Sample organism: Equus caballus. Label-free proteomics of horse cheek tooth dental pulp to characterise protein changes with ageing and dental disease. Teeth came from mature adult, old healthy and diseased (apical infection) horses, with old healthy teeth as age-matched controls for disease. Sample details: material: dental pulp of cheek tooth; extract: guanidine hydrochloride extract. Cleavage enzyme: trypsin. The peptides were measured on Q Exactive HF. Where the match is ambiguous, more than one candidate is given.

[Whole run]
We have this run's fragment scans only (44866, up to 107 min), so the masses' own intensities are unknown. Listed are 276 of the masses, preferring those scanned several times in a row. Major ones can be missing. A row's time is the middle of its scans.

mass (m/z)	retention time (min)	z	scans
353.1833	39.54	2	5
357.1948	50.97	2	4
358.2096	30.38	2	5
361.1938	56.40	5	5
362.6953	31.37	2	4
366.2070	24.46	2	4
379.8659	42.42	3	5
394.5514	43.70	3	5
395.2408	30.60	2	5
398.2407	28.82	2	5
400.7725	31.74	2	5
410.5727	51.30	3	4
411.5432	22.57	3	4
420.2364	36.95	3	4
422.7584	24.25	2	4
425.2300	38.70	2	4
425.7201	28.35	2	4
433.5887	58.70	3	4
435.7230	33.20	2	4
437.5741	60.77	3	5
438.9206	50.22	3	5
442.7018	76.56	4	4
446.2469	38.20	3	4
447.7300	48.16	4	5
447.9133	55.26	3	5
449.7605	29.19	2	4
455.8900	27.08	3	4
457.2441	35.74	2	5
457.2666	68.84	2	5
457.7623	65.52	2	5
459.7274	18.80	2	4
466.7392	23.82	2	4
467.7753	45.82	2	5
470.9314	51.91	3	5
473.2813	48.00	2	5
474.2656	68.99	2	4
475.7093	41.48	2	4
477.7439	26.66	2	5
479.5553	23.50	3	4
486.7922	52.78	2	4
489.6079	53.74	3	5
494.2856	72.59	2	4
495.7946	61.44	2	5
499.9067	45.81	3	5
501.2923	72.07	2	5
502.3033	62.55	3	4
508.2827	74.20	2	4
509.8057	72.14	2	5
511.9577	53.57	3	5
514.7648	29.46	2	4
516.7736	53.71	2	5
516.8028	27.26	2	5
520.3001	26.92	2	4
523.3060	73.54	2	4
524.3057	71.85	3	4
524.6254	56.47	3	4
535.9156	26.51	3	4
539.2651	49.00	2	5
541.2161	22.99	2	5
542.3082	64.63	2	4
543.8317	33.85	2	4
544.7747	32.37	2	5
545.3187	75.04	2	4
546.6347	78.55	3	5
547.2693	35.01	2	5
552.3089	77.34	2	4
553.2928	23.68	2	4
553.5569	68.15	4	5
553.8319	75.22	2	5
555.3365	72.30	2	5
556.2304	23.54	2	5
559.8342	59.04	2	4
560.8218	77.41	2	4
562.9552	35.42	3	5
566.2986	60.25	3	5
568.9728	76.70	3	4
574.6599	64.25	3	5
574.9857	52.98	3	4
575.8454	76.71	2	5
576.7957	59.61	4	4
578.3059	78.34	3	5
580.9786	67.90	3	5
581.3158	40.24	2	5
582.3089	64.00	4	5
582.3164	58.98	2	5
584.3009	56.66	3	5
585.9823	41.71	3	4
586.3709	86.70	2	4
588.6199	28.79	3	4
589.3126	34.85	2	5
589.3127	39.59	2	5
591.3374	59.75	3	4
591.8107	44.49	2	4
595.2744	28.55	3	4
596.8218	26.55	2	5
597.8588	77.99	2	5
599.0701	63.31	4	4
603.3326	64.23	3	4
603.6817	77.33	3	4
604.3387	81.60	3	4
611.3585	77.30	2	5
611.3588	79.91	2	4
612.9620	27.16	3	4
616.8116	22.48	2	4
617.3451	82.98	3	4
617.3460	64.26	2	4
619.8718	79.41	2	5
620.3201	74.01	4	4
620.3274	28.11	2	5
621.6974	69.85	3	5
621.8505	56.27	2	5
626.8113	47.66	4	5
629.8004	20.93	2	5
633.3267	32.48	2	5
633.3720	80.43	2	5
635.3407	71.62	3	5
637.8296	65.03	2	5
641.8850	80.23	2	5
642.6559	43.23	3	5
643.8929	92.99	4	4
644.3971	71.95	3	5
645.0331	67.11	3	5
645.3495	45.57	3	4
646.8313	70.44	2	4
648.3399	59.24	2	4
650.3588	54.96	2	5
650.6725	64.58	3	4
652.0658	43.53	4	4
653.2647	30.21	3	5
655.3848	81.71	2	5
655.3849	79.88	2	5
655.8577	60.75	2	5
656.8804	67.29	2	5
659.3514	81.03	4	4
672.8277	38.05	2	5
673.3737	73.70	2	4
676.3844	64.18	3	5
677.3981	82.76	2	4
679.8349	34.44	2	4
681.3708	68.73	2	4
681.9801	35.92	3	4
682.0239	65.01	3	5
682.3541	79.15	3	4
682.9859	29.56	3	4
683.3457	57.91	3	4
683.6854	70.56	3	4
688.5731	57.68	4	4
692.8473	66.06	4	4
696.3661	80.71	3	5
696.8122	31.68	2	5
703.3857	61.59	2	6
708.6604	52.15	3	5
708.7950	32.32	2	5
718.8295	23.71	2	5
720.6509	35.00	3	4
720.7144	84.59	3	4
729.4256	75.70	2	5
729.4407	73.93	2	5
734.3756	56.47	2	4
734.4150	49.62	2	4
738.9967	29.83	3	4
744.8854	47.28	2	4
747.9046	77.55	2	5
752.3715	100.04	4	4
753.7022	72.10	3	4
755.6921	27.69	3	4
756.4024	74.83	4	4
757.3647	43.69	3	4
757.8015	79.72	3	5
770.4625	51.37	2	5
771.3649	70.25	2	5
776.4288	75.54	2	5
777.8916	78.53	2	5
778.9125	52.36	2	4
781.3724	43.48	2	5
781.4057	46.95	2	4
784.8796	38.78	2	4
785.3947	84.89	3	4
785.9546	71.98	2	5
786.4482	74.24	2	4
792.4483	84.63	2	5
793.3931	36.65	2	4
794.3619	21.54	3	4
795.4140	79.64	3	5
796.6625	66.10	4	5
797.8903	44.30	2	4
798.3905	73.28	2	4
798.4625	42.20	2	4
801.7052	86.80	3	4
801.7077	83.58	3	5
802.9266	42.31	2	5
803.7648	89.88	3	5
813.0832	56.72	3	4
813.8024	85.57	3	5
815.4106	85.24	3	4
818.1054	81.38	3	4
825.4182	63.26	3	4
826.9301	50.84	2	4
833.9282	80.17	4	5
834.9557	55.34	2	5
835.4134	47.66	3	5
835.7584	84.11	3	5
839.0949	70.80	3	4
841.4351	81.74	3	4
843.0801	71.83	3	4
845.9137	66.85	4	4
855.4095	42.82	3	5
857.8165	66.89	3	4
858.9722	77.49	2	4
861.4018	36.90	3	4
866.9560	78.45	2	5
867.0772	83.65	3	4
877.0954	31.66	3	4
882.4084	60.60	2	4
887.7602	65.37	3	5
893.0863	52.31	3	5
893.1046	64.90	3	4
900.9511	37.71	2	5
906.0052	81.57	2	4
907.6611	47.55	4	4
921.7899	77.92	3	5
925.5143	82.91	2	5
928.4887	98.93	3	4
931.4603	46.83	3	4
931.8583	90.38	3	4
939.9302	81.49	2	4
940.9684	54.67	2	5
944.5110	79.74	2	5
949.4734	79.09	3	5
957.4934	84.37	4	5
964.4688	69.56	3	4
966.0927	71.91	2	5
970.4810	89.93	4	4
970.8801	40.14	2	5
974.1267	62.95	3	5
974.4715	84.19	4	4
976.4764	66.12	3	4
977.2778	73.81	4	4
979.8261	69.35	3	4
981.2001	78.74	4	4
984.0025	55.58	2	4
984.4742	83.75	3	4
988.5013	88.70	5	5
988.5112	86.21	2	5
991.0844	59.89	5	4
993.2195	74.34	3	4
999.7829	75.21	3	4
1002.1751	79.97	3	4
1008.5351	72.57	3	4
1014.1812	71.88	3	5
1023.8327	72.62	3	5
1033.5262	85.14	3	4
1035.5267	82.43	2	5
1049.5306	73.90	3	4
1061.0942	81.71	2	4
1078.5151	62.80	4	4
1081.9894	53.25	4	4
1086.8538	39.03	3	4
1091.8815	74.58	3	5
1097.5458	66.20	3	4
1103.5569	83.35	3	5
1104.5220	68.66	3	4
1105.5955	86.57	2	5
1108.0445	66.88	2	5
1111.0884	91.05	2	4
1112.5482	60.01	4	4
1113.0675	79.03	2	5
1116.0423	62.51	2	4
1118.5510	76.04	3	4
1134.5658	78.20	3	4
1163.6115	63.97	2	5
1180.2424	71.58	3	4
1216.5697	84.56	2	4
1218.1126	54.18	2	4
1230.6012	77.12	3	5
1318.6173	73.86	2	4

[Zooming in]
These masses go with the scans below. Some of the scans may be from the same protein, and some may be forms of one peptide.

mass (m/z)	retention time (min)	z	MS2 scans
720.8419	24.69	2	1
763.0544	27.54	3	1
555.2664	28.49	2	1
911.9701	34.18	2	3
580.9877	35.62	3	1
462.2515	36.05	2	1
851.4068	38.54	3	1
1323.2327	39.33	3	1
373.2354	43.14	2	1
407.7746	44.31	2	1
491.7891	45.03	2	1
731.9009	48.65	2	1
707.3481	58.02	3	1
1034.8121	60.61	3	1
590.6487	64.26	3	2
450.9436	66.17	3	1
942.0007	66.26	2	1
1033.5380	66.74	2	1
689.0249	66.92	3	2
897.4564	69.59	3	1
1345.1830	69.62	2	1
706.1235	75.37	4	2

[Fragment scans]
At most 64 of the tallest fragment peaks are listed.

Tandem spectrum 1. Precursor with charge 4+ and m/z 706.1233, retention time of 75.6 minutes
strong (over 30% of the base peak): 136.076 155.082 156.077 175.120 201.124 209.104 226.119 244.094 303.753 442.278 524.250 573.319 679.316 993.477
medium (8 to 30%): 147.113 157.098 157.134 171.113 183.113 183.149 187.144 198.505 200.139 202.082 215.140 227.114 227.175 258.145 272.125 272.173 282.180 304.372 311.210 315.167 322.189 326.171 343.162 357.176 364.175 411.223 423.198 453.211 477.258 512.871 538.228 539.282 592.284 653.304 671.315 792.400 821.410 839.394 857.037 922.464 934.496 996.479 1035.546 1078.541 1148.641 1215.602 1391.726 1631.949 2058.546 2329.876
Identified fragments: no ion series assigned
Best candidate: unknown

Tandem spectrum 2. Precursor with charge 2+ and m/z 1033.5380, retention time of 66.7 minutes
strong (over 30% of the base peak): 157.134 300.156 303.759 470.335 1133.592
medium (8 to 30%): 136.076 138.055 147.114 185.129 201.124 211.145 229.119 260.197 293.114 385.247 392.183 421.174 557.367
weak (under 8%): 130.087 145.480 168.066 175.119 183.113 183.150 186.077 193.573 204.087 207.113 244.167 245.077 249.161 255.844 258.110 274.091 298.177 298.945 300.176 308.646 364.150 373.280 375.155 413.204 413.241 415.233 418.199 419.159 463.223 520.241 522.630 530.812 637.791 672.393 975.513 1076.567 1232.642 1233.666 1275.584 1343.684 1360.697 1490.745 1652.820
Identified fragments: 147.11 is y1+ +K | 260.20 is y2+ +L | 373.28 is y3+ +L | 470.34 is y4+ +P | 557.37 is y5+ +S | 672.39 is y6+ +D | 975.51 is y9+ +TAM | 1076.57 is y10+ +T | 1133.59 is y11+ +G | 1652.82 is y15+ | 185.13 is b2+ +AI | 300.16 is b3+ +D | 413.24 is b4+ +I | 130.09 is y1-NH3+ | 1343.68 is y13-NH3+ | 157.13 is a2+ | 385.25 is a4+ | 183.15 is internal PL-CO | 201.12 is internal ID-CO | 211.15 is internal PL | 229.12 is internal ID | 258.11 is internal EQ | 293.11 is internal YE | 298.18 is internal SPL | 392.18 is internal DIY | 413.20 is internal DSPL | 419.16 is internal TAMD | 421.17 is internal YEQ | 520.24 is internal YEQV | 136.08 is Y immonium
Best candidate: AIDIYEQVGTTAMDSPLLK with an M+1 precursor - almost certain, 99%

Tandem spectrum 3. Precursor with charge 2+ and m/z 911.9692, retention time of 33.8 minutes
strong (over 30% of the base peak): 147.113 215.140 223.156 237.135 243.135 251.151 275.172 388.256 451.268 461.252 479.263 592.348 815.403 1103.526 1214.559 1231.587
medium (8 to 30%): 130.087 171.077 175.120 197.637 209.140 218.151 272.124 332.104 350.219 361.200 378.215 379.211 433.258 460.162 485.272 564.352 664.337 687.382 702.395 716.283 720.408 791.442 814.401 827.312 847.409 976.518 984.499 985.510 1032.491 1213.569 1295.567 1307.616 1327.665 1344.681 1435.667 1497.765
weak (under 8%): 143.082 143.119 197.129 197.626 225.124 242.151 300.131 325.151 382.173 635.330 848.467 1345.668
Identified fragments: 147.11 is y1+ +K | 218.15 is y2+ +A | 275.17 is y3+ +G | 388.26 is y4+ +I | 687.38 is y7+ +GNQ | 847.41 is y8+ +C[+57.0215] | 1032.49 is y10+ +GQ | 1103.53 is y11+ +A | 1231.59 is y12+ +Q | 1344.68 is y13+ +I | 243.14 is b2+ +EI | 479.26 is b4+ +VH | 592.35 is b5+ +I | 720.41 is b6+ +Q | 791.44 is b7+ +A | 848.47 is b8+ +G | 976.52 is b9+ +Q | 1307.62 is b12+ +C[+57.0215]GN | 1435.67 is b13+ +Q | 130.09 is y1-NH3+ | 1214.56 is y12-NH3+ | 225.12 is b2-H2O+ | 461.25 is b4-H2O+ | 702.40 is b6-H2O+ | 215.14 is a2+ | 451.27 is a4+ | 564.35 is a5+ | 209.14 is internal VH-CO | 223.16 is internal HI-CO | 237.14 is internal VH | 242.15 is internal IQ | 251.15 is internal HI | 300.13 is internal GNQ | 332.10 is internal C[+57.0215]GN | 350.22 is internal IVH | 379.21 is internal HIQ | 460.16 is internal QC[+57.0215]GN
Best candidate: EIVHIQAGQC[+57.0215]GNQIGAK - about even, 50%; or EIVHLQAGQC[+57.0215]GNQIGAK - about even, 50%

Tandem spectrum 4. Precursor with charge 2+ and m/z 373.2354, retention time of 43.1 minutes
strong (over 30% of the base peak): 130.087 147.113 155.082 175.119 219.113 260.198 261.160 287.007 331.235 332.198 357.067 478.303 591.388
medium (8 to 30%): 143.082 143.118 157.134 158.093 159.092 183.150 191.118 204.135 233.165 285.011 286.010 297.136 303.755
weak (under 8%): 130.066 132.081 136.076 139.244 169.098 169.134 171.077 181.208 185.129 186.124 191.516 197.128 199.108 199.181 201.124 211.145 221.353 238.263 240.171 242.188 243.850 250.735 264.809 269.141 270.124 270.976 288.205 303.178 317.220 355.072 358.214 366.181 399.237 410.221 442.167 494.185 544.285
Identified fragments: 147.11 is y1+ +K | 260.20 is y2+ +L | 331.24 is y3+ +A | 478.30 is y4+ +F | 591.39 is y5+ +I | 155.08 is b2+ +GP | 130.09 is y1-NH3+ | 242.19 is y2-H2O+ | 240.17 is a3+ | 332.20 is internal IFA | 358.21 is internal PIF
Best candidate: GPIFALK - almost certain, 98%

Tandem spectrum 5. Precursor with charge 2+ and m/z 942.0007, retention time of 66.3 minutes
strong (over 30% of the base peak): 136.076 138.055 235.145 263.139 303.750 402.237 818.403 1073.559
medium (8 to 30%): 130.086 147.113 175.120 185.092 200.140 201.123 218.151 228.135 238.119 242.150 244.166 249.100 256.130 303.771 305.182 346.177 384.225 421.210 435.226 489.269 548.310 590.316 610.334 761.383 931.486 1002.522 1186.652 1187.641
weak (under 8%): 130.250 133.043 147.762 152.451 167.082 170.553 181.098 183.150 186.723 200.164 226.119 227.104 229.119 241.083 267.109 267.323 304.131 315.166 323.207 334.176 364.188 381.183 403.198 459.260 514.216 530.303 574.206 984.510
Identified fragments: 147.11 is y1+ +K | 218.15 is y2+ +A | 305.18 is y3+ +S | 402.24 is y4+ +P | 489.27 is y5+ +S | 590.32 is y6+ +T | 761.38 is y8+ +GN | 818.40 is y9+ +G | 931.49 is y10+ +L | 1002.52 is y11+ +A | 1073.56 is y12+ +A | 1186.65 is y13+ +L | 263.14 is b2+ +YV | 334.18 is b3+ +A | 421.21 is b4+ +S | 130.09 is y1-NH3+ | 200.14 is y2-H2O+ | 201.12 is y2-NH3+ | 384.23 is y4-H2O+ | 984.51 is y11-H2O+ | 403.20 is b4-H2O+ | 235.15 is a2+ | 167.08 is internal SP-H2O | 185.09 is internal SP | 228.14 is internal LGG | 238.12 is internal PSA-H2O | 242.15 is internal ALG | 256.13 is internal PSA | 346.18 is internal SYL-H2O | 364.19 is internal SYL | 435.23 is internal ASYL | 136.08 is Y immonium
Best candidate: YVASYLLAALGGNTSPSAK - almost certain, 99%

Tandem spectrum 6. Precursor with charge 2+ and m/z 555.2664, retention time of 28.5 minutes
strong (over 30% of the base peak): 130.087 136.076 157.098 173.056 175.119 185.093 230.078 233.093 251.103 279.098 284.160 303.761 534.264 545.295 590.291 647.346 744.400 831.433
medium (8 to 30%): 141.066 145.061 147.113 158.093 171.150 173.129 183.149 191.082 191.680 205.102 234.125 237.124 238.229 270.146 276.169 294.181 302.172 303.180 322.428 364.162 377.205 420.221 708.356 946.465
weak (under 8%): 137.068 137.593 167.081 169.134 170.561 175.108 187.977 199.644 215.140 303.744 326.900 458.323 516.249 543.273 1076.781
Identified fragments: 175.12 is y1+ +R | 420.22 is y4+ +SAS | 534.26 is y5+ +N | 647.35 is y6+ +I | 744.40 is y7+ +P | 831.43 is y8+ +S | 946.47 is y9+ +D | 279.10 is b2+ +YD | 158.09 is y1-NH3+ | 516.25 is y5-H2O+ | 251.10 is a2+ | 136.08 is Y immonium
Best candidate: YDSPINSASR - almost certain, 99%

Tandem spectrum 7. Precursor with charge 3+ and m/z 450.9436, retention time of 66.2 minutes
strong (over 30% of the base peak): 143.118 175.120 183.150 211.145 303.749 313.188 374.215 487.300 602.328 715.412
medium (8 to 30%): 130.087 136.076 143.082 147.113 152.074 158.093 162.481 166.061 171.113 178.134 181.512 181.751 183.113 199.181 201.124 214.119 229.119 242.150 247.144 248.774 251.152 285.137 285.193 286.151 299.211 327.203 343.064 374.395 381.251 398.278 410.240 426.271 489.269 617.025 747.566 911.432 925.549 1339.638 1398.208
Identified fragments: 175.12 is y1+ +R | 374.22 is y3+ +AQ | 487.30 is y4+ +L | 602.33 is y5+ +D | 715.41 is y6+ +L | 925.55 is y8+ +PI | 143.08 is b2+ +AA | 214.12 is b3+ +A | 313.19 is b4+ +V | 426.27 is b5+ +L | 158.09 is y1-NH3+ | 286.15 is y2-NH3+ | 285.19 is a4+ | 398.28 is a5+ | 143.12 is internal AV-CO | 171.11 is internal AV | 183.15 is internal LP-CO | 201.12 is internal LD-CO | 211.15 is internal LP | 229.12 is internal LD | 242.15 is internal AAV | 381.25 is internal AVLP
Best candidate: AAAVLPILDLAQR - almost certain, 99%

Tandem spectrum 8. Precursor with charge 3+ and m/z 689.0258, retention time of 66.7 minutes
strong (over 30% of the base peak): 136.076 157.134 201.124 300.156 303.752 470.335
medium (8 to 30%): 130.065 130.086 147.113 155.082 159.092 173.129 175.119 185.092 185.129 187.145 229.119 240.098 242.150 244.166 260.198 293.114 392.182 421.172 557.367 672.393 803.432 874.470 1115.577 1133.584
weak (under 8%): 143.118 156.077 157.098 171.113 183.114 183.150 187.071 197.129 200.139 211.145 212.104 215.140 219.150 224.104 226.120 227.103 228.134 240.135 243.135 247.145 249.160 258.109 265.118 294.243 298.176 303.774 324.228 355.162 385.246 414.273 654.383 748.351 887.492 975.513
Identified fragments: 147.11 is y1+ +K | 260.20 is y2+ +L | 187.15 is y3++ +L | 470.34 is y4+ +P | 557.37 is y5+ +S | 672.39 is y6+ +D | 803.43 is y7+ +M | 874.47 is y8+ +A | 975.51 is y9+ +T | 1133.58 is y11+ +GT | 185.13 is b2+ +AI | 300.16 is b3+ +D | 130.09 is y1-NH3+ | 654.38 is y6-H2O+ | 1115.58 is y11-H2O+ | 157.13 is a2+ | 157.10 is internal VG | 183.15 is internal PL-CO | 185.09 is internal SP | 200.14 is internal QV-CO | 201.12 is internal ID-CO | 211.15 is internal PL | 228.13 is internal QV | 229.12 is internal ID | 240.10 is internal EQ-H2O | 258.11 is internal EQ | 265.12 is internal YE-CO | 293.11 is internal YE | 298.18 is internal SPL | 324.23 is internal PLL | 392.18 is internal DIY | 421.17 is internal YEQ | 136.08 is Y immonium
Best candidate: AIDIYEQVGTTAMDSPLLK - almost certain, 99%

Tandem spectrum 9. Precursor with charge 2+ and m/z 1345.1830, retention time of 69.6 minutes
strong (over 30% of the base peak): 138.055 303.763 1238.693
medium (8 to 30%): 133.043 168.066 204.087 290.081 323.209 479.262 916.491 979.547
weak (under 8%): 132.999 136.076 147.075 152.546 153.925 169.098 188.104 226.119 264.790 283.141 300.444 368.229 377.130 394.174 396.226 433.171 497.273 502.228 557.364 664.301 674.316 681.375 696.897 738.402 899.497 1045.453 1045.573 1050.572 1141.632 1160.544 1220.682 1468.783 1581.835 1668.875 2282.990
Identified fragments: 916.49 is y10+ | 1141.63 is y12+ +PK | 1238.69 is y13+ +P | 1468.78 is y15+ +TE | 1581.84 is y16+ +L | 1668.88 is y17+ +S | 377.13 is b3-H2O+ | 226.12 is internal PAG | 283.14 is internal PAGG | 323.21 is internal PPK | 396.23 is internal PAGGL | 497.27 is internal PAGGLT | 133.04 is C(cam) immonium
Best candidate: FSC[+57.0215]EPAGGLTSLTEPPKGPGFGLQAGL with an M+1 precursor - about even, 60%

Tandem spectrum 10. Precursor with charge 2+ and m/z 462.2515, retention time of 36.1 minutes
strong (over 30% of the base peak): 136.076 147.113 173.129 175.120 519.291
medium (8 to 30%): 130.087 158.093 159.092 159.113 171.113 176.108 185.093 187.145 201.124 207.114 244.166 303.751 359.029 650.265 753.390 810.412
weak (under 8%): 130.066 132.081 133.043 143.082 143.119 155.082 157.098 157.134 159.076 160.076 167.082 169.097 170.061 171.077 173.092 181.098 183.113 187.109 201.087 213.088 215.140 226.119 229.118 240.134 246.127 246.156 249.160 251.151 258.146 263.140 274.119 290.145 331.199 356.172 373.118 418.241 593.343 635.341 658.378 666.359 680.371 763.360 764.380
Identified fragments: 175.12 is y1+ +R | 246.16 is y2+ +A | 666.36 is y6+ | 753.39 is y7+ +S | 810.41 is y8+ +G | 171.11 is b2+ +LG | 258.15 is b3+ +S | 158.09 is y1-NH3+ | 240.13 is b3-H2O+ | 143.12 is a2+ | 136.08 is Y immonium
Best candidate: LGSYGSLAR - almost certain, 98%

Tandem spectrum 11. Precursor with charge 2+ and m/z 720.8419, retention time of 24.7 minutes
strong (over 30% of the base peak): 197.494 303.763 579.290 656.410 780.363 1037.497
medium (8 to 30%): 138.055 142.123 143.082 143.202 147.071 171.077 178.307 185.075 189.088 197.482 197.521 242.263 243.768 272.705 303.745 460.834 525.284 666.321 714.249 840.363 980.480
Identified fragments: 579.29 is y5+ | 666.32 is y6+ +S | 780.36 is y7+ +N | 980.48 is y9+ +SI | 1037.50 is y10+ +G | 189.09 is b2+ +ST | 171.08 is b2-H2O+
Best candidate: STSQGSINSPGYSR - highly likely, 90%

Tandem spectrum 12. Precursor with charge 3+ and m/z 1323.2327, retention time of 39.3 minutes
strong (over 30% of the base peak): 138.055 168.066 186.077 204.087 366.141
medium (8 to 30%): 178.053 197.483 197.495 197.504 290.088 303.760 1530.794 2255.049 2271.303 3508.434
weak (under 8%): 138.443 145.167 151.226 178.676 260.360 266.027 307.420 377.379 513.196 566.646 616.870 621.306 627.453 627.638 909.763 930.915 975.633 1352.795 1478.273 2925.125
Identified fragments: no ion series assigned
Best candidate: no reliable match

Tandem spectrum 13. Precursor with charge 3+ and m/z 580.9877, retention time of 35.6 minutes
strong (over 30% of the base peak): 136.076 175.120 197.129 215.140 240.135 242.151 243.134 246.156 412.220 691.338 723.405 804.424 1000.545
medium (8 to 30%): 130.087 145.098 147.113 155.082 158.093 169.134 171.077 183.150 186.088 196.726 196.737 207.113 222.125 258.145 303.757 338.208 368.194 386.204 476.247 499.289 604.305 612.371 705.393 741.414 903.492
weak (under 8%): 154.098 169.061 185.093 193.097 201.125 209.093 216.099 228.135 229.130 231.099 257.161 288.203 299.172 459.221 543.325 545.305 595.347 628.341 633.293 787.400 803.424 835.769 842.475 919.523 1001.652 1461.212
Identified fragments: 175.12 is y1+ +R | 246.16 is y2+ +A | 476.25 is y4+ +TE | 604.31 is y5+ +Q | 691.34 is y6+ +S | 804.42 is y7+ +L | 903.49 is y8+ +V | 1000.55 is y9+ +P | 243.13 is b2+ +EI | 741.41 is b6+ | 158.09 is y1-NH3+ | 229.13 is y2-NH3+ | 459.22 is y4-NH3+ | 787.40 is y7-NH3+ | 338.21 is b3-H2O+ | 595.35 is b5-H2O+ | 723.41 is b6-H2O+ | 919.52 is b8-H2O+ | 215.14 is a2+ | 169.13 is internal PV-CO | 197.13 is internal PV | 201.13 is internal LS | 216.10 is internal SQ | 231.10 is internal TE | 240.14 is internal EK-H2O | 257.16 is internal KQ | 258.15 is internal EK | 368.19 is internal EKQ-H2O | 386.20 is internal EKQ | 499.29 is internal LEKQ
Best candidate: EILEKQPVLSQTEAR - almost certain, 99%

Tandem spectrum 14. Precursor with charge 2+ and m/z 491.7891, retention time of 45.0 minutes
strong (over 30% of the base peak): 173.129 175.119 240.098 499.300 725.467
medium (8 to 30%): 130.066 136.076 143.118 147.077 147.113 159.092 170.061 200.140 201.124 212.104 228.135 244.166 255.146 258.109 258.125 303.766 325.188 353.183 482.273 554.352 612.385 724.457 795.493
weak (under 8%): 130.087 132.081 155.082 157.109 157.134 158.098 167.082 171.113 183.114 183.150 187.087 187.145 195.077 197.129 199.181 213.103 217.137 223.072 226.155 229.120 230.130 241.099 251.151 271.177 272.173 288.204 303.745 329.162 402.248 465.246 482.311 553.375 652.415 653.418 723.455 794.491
Identified fragments: 175.12 is y1+ +R | 288.20 is y2+ +L | 402.25 is y3+ +N | 499.30 is y4+ +P | 612.39 is y5+ +L | 725.47 is y6+ +L | 258.11 is b2+ +EQ | 157.11 is y1-H2O+ | 271.18 is y2-NH3+ | 482.27 is y4-NH3+ | 240.10 is b2-H2O+ | 353.18 is b3-H2O+ | 325.19 is internal LPN
Best candidate: EQLLPNLR - almost certain, 99%
Likely co-fragmented peptide: WAAVAPLPR [z=2] - 258.13 is b2+ | 272.17 is y2+ | 329.16 is b3+ | 482.31 is y4+ | 652.42 is y6+ | 723.46 is y7+ | 794.49 is y8+

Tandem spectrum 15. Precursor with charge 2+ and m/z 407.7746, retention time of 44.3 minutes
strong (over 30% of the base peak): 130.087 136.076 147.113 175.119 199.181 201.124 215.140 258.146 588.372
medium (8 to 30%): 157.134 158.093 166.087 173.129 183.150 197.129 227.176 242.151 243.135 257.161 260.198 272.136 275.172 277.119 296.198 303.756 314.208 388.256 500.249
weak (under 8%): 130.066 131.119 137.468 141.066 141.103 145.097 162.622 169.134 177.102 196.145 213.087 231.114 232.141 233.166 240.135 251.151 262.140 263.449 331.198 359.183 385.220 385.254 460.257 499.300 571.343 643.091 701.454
Identified fragments: 147.11 is y1+ +K | 275.17 is y2+ +Q | 388.26 is y3+ +L | 588.37 is y5+ +SI | 701.45 is y6+ +I | 227.18 is b2+ +LI | 314.21 is b3+ +S | 130.09 is y1-NH3+ | 257.16 is y2-H2O+ | 258.15 is y2-NH3+ | 571.34 is y5-NH3+ | 296.20 is b3-H2O+ | 199.18 is a2+
Best candidate: LISILQK - more likely than not, 75%; or LISIIQK - less likely, 15%

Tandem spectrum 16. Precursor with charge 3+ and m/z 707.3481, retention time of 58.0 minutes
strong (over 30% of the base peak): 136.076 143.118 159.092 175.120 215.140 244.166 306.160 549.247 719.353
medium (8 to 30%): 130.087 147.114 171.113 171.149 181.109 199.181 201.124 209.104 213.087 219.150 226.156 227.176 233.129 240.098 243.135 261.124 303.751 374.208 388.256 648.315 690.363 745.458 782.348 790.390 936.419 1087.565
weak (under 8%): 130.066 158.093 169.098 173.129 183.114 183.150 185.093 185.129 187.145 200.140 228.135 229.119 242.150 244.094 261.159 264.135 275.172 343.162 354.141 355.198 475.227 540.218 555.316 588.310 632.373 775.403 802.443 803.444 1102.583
Identified fragments: 175.12 is y1+ +R | 306.16 is y2+ +M | 549.25 is y5+ +GAD | 648.32 is y6+ +V | 719.35 is y7+ +A | 790.39 is y8+ +A | 1087.57 is y11+ +PSL | 243.14 is b2+ +IE | 782.35 is b6+ | 936.42 is b8+ +PG | 158.09 is y1-NH3+ | 215.14 is a2+ | 228.14 is internal AVG | 242.15 is internal AAV | 244.09 is internal GAD | 343.16 is internal VGAD | 354.14 is internal TDH | 540.22 is internal TDHW | 159.09 is W immonium
Best candidate: IETDHWPGPPSLAAVGADMR - almost certain, 99%

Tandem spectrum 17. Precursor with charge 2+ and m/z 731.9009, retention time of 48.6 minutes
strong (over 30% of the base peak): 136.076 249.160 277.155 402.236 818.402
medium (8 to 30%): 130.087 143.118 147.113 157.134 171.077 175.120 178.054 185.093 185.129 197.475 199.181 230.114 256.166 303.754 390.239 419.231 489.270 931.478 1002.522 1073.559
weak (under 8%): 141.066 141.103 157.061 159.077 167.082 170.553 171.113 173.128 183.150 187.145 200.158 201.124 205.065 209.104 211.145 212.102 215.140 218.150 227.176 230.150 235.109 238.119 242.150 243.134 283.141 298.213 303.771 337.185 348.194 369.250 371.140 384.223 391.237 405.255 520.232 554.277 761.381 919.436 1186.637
Relative to scan 5, this peptide measures about 420.20 Da lighter. Recurring here: that scan's y4+, y5+, y8+, y9+, y10+, y11+, y12+ and y13+.
Identified fragments: 147.11 is y1+ +K | 218.15 is y2+ +A | 402.24 is y4+ +PS | 489.27 is y5+ +S | 761.38 is y8+ +GNT | 818.40 is y9+ +G | 931.48 is y10+ +L | 1002.52 is y11+ +A | 1073.56 is y12+ +A | 1186.64 is y13+ +L | 277.16 is b2+ +YL | 390.24 is b3+ +L | 130.09 is y1-NH3+ | 201.12 is y2-NH3+ | 384.22 is y4-H2O+ | 249.16 is a2+ | 141.07 is internal SA-H2O | 143.12 is internal LG-CO | 157.13 is internal LA-CO | 159.08 is internal SA | 167.08 is internal SP-H2O | 171.11 is internal LG | 185.09 is internal SP | 185.13 is internal LA | 199.18 is internal LL-CO | 227.18 is internal LL | 242.15 is internal ALG | 256.17 is internal LAA | 298.21 is internal LLA | 369.25 is internal LLAA | 136.08 is Y immonium
Best candidate: YLLAALGGNTSPSAK - almost certain, 99%

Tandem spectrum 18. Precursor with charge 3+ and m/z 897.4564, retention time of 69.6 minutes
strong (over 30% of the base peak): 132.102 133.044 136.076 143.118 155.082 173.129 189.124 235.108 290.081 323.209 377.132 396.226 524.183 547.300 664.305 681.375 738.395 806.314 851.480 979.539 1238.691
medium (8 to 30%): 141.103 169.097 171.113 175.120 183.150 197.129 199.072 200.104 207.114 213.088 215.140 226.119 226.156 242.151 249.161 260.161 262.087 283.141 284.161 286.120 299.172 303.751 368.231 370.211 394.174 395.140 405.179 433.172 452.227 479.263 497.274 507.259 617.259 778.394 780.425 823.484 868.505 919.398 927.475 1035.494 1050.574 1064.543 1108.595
Identified fragments: 132.10 is y1+ +L | 189.12 is y2+ +G | 260.16 is y3+ +A | 1238.69 is y13+ | 235.11 is b2+ +FS | 395.14 is b3+ +C[+57.0215] | 524.18 is b4+ +E | 806.31 is b8+ | 919.40 is b9+ +L | 171.11 is y2-H2O+ | 242.15 is y3-H2O+ | 370.21 is y4-H2O+ | 377.13 is b3-H2O+ | 207.11 is a2+ | 226.12 is internal PAG | 283.14 is internal PAGG | 299.17 is internal GLQ | 323.21 is internal PPK | 396.23 is internal PAGGL | 497.27 is internal PAGGLT | 133.04 is C(cam) immonium
Best candidate: FSC[+57.0215]EPAGGLTSLTEPPKGPGFGLQAGL with an M+2 precursor - highly likely, 90%

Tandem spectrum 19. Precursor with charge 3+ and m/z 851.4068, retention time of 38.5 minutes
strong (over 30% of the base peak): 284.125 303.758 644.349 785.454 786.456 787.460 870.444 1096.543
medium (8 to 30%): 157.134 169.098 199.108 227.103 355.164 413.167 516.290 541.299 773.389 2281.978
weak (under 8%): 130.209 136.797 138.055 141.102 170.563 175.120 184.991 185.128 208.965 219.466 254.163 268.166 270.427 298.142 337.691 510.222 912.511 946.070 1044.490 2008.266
Identified fragments: 175.12 is y1+ +R | 516.29 is y5+ | 644.35 is y7+ +GA | 773.39 is y8+ +E | 870.44 is y9+ +P | 1096.54 is y11+ +PE | 185.13 is b2+ +AL | 157.13 is a2+ | 284.13 is internal PAD | 355.16 is internal APAD | 413.17 is internal PADE | 510.22 is internal PADEP
Best candidate: ALETEAAASQAPADEPEPEGAAAQAR with an M+1 precursor - highly likely, 85%

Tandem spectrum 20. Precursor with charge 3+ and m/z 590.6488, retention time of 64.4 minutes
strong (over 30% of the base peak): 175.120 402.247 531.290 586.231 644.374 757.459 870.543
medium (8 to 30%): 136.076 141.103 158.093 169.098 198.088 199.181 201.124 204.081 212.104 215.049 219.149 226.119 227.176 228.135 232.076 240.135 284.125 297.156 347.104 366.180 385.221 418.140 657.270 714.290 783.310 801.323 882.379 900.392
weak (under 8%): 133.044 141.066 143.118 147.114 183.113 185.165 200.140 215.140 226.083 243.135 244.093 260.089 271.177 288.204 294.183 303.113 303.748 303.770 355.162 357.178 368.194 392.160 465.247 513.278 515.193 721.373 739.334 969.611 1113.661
Identified fragments: 175.12 is y1+ +R | 288.20 is y2+ +L | 402.25 is y3+ +N | 531.29 is y4+ +E | 644.37 is y5+ +L | 757.46 is y6+ +L | 870.54 is y7+ +I | 969.61 is y8+ +V | 1113.66 is y10+ +GS | 232.08 is b2+ +AC[+57.0215] | 303.11 is b3+ +A | 418.14 is b4+ +D | 515.19 is b5+ +P | 586.23 is b6+ +A | 657.27 is b7+ +A | 714.29 is b8+ +G | 801.32 is b9+ +S | 900.39 is b10+ +V | 158.09 is y1-NH3+ | 271.18 is y2-NH3+ | 385.22 is y3-NH3+ | 513.28 is y4-H2O+ | 783.31 is b9-H2O+ | 882.38 is b10-H2O+ | 204.08 is a2+ | 141.10 is internal PA-CO | 169.10 is internal PA | 199.18 is internal IL-CO | 200.14 is internal NL-CO | 215.14 is internal LE-CO | 226.08 is internal EN-H2O | 227.18 is internal IL | 228.14 is internal NL | 240.14 is internal PAA | 243.14 is internal LE | 244.09 is internal EN | 284.13 is internal ADP | 297.16 is internal PAAG | 347.10 is internal C[+57.0215]AD | 355.16 is internal ADPA | 357.18 is internal LEN | 133.04 is C(cam) immonium
Best candidate: AC[+57.0215]ADPAAGSVILLENLR - almost certain, 99%

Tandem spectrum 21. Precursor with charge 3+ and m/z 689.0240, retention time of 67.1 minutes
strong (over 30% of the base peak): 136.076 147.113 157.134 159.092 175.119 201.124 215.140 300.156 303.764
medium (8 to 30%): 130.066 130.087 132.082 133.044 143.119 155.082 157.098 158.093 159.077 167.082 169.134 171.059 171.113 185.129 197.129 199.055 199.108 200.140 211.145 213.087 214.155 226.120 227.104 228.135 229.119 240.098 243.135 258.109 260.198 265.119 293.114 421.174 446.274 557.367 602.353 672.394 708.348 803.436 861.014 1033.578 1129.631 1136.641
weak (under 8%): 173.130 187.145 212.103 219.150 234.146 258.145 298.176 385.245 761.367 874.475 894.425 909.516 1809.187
Same precursor as scan 8 and at about the same time. The peaks in common include that scan's b3+, y1+, y2+, y3++, y5+, y6+, y7+ and y8+.
Identified fragments: 147.11 is y1+ +K | 260.20 is y2+ +L | 187.15 is y3++ +L | 557.37 is y5+ +SP | 672.39 is y6+ +D | 803.44 is y7+ +M | 874.48 is y8+ +A | 185.13 is b2+ +AI | 300.16 is b3+ +D | 130.09 is y1-NH3+ | 157.13 is a2+ | 258.15 is internal VGT | 298.18 is internal SPL | 421.17 is internal YEQ | 136.08 is Y immonium
Best candidate: AIDIYEQVGTTAMDSPLLK - almost certain, 99%

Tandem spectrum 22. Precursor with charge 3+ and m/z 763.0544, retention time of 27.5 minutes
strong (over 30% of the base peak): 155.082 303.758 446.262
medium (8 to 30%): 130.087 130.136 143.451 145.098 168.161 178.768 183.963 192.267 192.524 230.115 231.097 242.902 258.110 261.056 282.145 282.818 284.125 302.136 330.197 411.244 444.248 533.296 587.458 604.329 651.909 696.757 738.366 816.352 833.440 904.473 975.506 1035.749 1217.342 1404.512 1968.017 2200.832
Identified fragments: 446.26 is y4+ | 533.30 is y5+ +S | 604.33 is y6+ +A | 833.44 is y8+ +TQ | 904.47 is y9+ +A | 975.51 is y10+ +A | 302.14 is b3+ +ATE | 130.09 is y1-NH3+ | 1968.02 is y20-H2O+ | 155.08 is b2-H2O+ | 284.13 is b3-H2O+ | 145.10 is a2+ | 444.25 is internal EVSK
Best candidate: ATEVSKAPEAQEAAATQASPTTK - highly likely, 90%

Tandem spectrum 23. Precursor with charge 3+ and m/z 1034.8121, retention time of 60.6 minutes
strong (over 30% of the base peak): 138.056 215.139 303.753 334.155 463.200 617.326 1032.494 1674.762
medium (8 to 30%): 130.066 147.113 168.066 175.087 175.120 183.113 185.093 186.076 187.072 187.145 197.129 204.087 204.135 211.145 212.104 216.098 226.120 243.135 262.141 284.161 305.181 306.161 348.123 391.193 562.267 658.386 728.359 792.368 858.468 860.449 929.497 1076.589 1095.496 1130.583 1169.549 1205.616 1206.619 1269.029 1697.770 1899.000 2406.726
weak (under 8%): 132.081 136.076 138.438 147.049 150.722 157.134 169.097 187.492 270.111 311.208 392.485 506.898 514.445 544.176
Identified fragments: 175.12 is y1+ +R | 658.39 is y5+ | 860.45 is y7+ +SD | 1032.49 is y9+ +GD | 1169.55 is y10+ +H | 1674.76 is y15+ | 334.16 is b2+ +FW | 463.20 is b3+ +E | 562.27 is b4+ +V | 306.16 is a2+ | 136.08 is Y immonium
Best candidate: FWEVISDEHGIDPTGSYHGDSDLQLER - highly likely, 90%

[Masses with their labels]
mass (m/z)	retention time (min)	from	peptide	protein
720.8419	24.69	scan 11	STSQGSINSPGYSR	ABLIM1
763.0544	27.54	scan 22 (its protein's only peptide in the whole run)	ATEVSKAPEAQEAAATQASPTTK	MAGED2 (rests on one peptide)
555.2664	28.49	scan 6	YDSPINSASR	ABLIM1
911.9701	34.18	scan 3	EIVHIQAGQC[+57.0215]GNQIGAK (I or L uncertain)	TUBB4A
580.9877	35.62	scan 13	EILEKQPVLSQTEAR	PSMB4
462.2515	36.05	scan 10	LGSYGSLAR	PSMB4
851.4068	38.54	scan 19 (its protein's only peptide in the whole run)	ALETEAAASQAPADEPEPEGAAAQAR with an M+1 precursor	MAGED2 (rests on one peptide)
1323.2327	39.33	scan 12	unassigned	-
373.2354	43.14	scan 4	GPIFALK	TBL1X
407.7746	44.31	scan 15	LISILQK (I or L uncertain)	TBL1X
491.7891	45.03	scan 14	EQLLPNLR	PCBD1
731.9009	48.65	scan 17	YLLAALGGNTSPSAK	RPLP2
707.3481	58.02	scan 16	IETDHWPGPPSLAAVGADMR	ABLIM1
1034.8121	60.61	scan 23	FWEVISDEHGIDPTGSYHGDSDLQLER	a variant or close relative of TUBB4A
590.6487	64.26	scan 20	AC[+57.0215]ADPAAGSVILLENLR	PGK1
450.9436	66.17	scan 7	AAAVLPILDLAQR	NDUFV2
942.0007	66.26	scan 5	YVASYLLAALGGNTSPSAK	RPLP2
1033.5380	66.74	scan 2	AIDIYEQVGTTAMDSPLLK with an M+1 precursor	NAPA
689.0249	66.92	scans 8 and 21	AIDIYEQVGTTAMDSPLLK	NAPA
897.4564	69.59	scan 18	FSC[+57.0215]EPAGGLTSLTEPPKGPGFGLQAGL with an M+2 precursor	NDUFV2
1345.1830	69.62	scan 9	FSC[+57.0215]EPAGGLTSLTEPPKGPGFGLQAGL with an M+1 precursor (uncertain)	NDUFV2, if the peptide is right
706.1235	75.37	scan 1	unassigned	-

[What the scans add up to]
- Scans 3 and 23: 2 peptides of Tubulin beta chain (TUBB4A, A0A3Q2H3R5) or of its close relatives.
- Scans 4 and 15: 2 peptides of Transducin beta like 1 X-linked (TBL1X, A0A9L0ST81). These scans cover residues 61-67 and 291-297 of its 538 residues.
- Scans 5 and 17: 2 peptides of Large ribosomal subunit protein P2 (RPLP2, H9GZL8). These scans cover residues 3-21 of its 117 residues.
- Scans 6, 11 and 16: 3 peptides of Actin binding LIM protein 1 (ABLIM1, A0A5F5PZR4). These scans cover residues 466-479, 620-639 and 694-703 of its 834 residues.
- Scans 7 and 18: 2 peptides of NADH dehydrogenase [ubiquinone] flavoprotein 2, mitochondrial (NDUFV2, A0A9L0RXB1). These scans cover residues 91-103 and 238-264 of its 264 residues. Scan 9 may belong here too.
- Scans 10 and 13: 2 peptides of Proteasome subunit beta (PSMB4, F7DF55). These scans cover residues 117-125 and 242-256 of its 309 residues.
- Scans 19 and 22: 2 peptides of MAGE family member D2 (MAGED2, A0A5F5PPX9). These scans cover residues 115-137 and 187-212 of its 645 residues.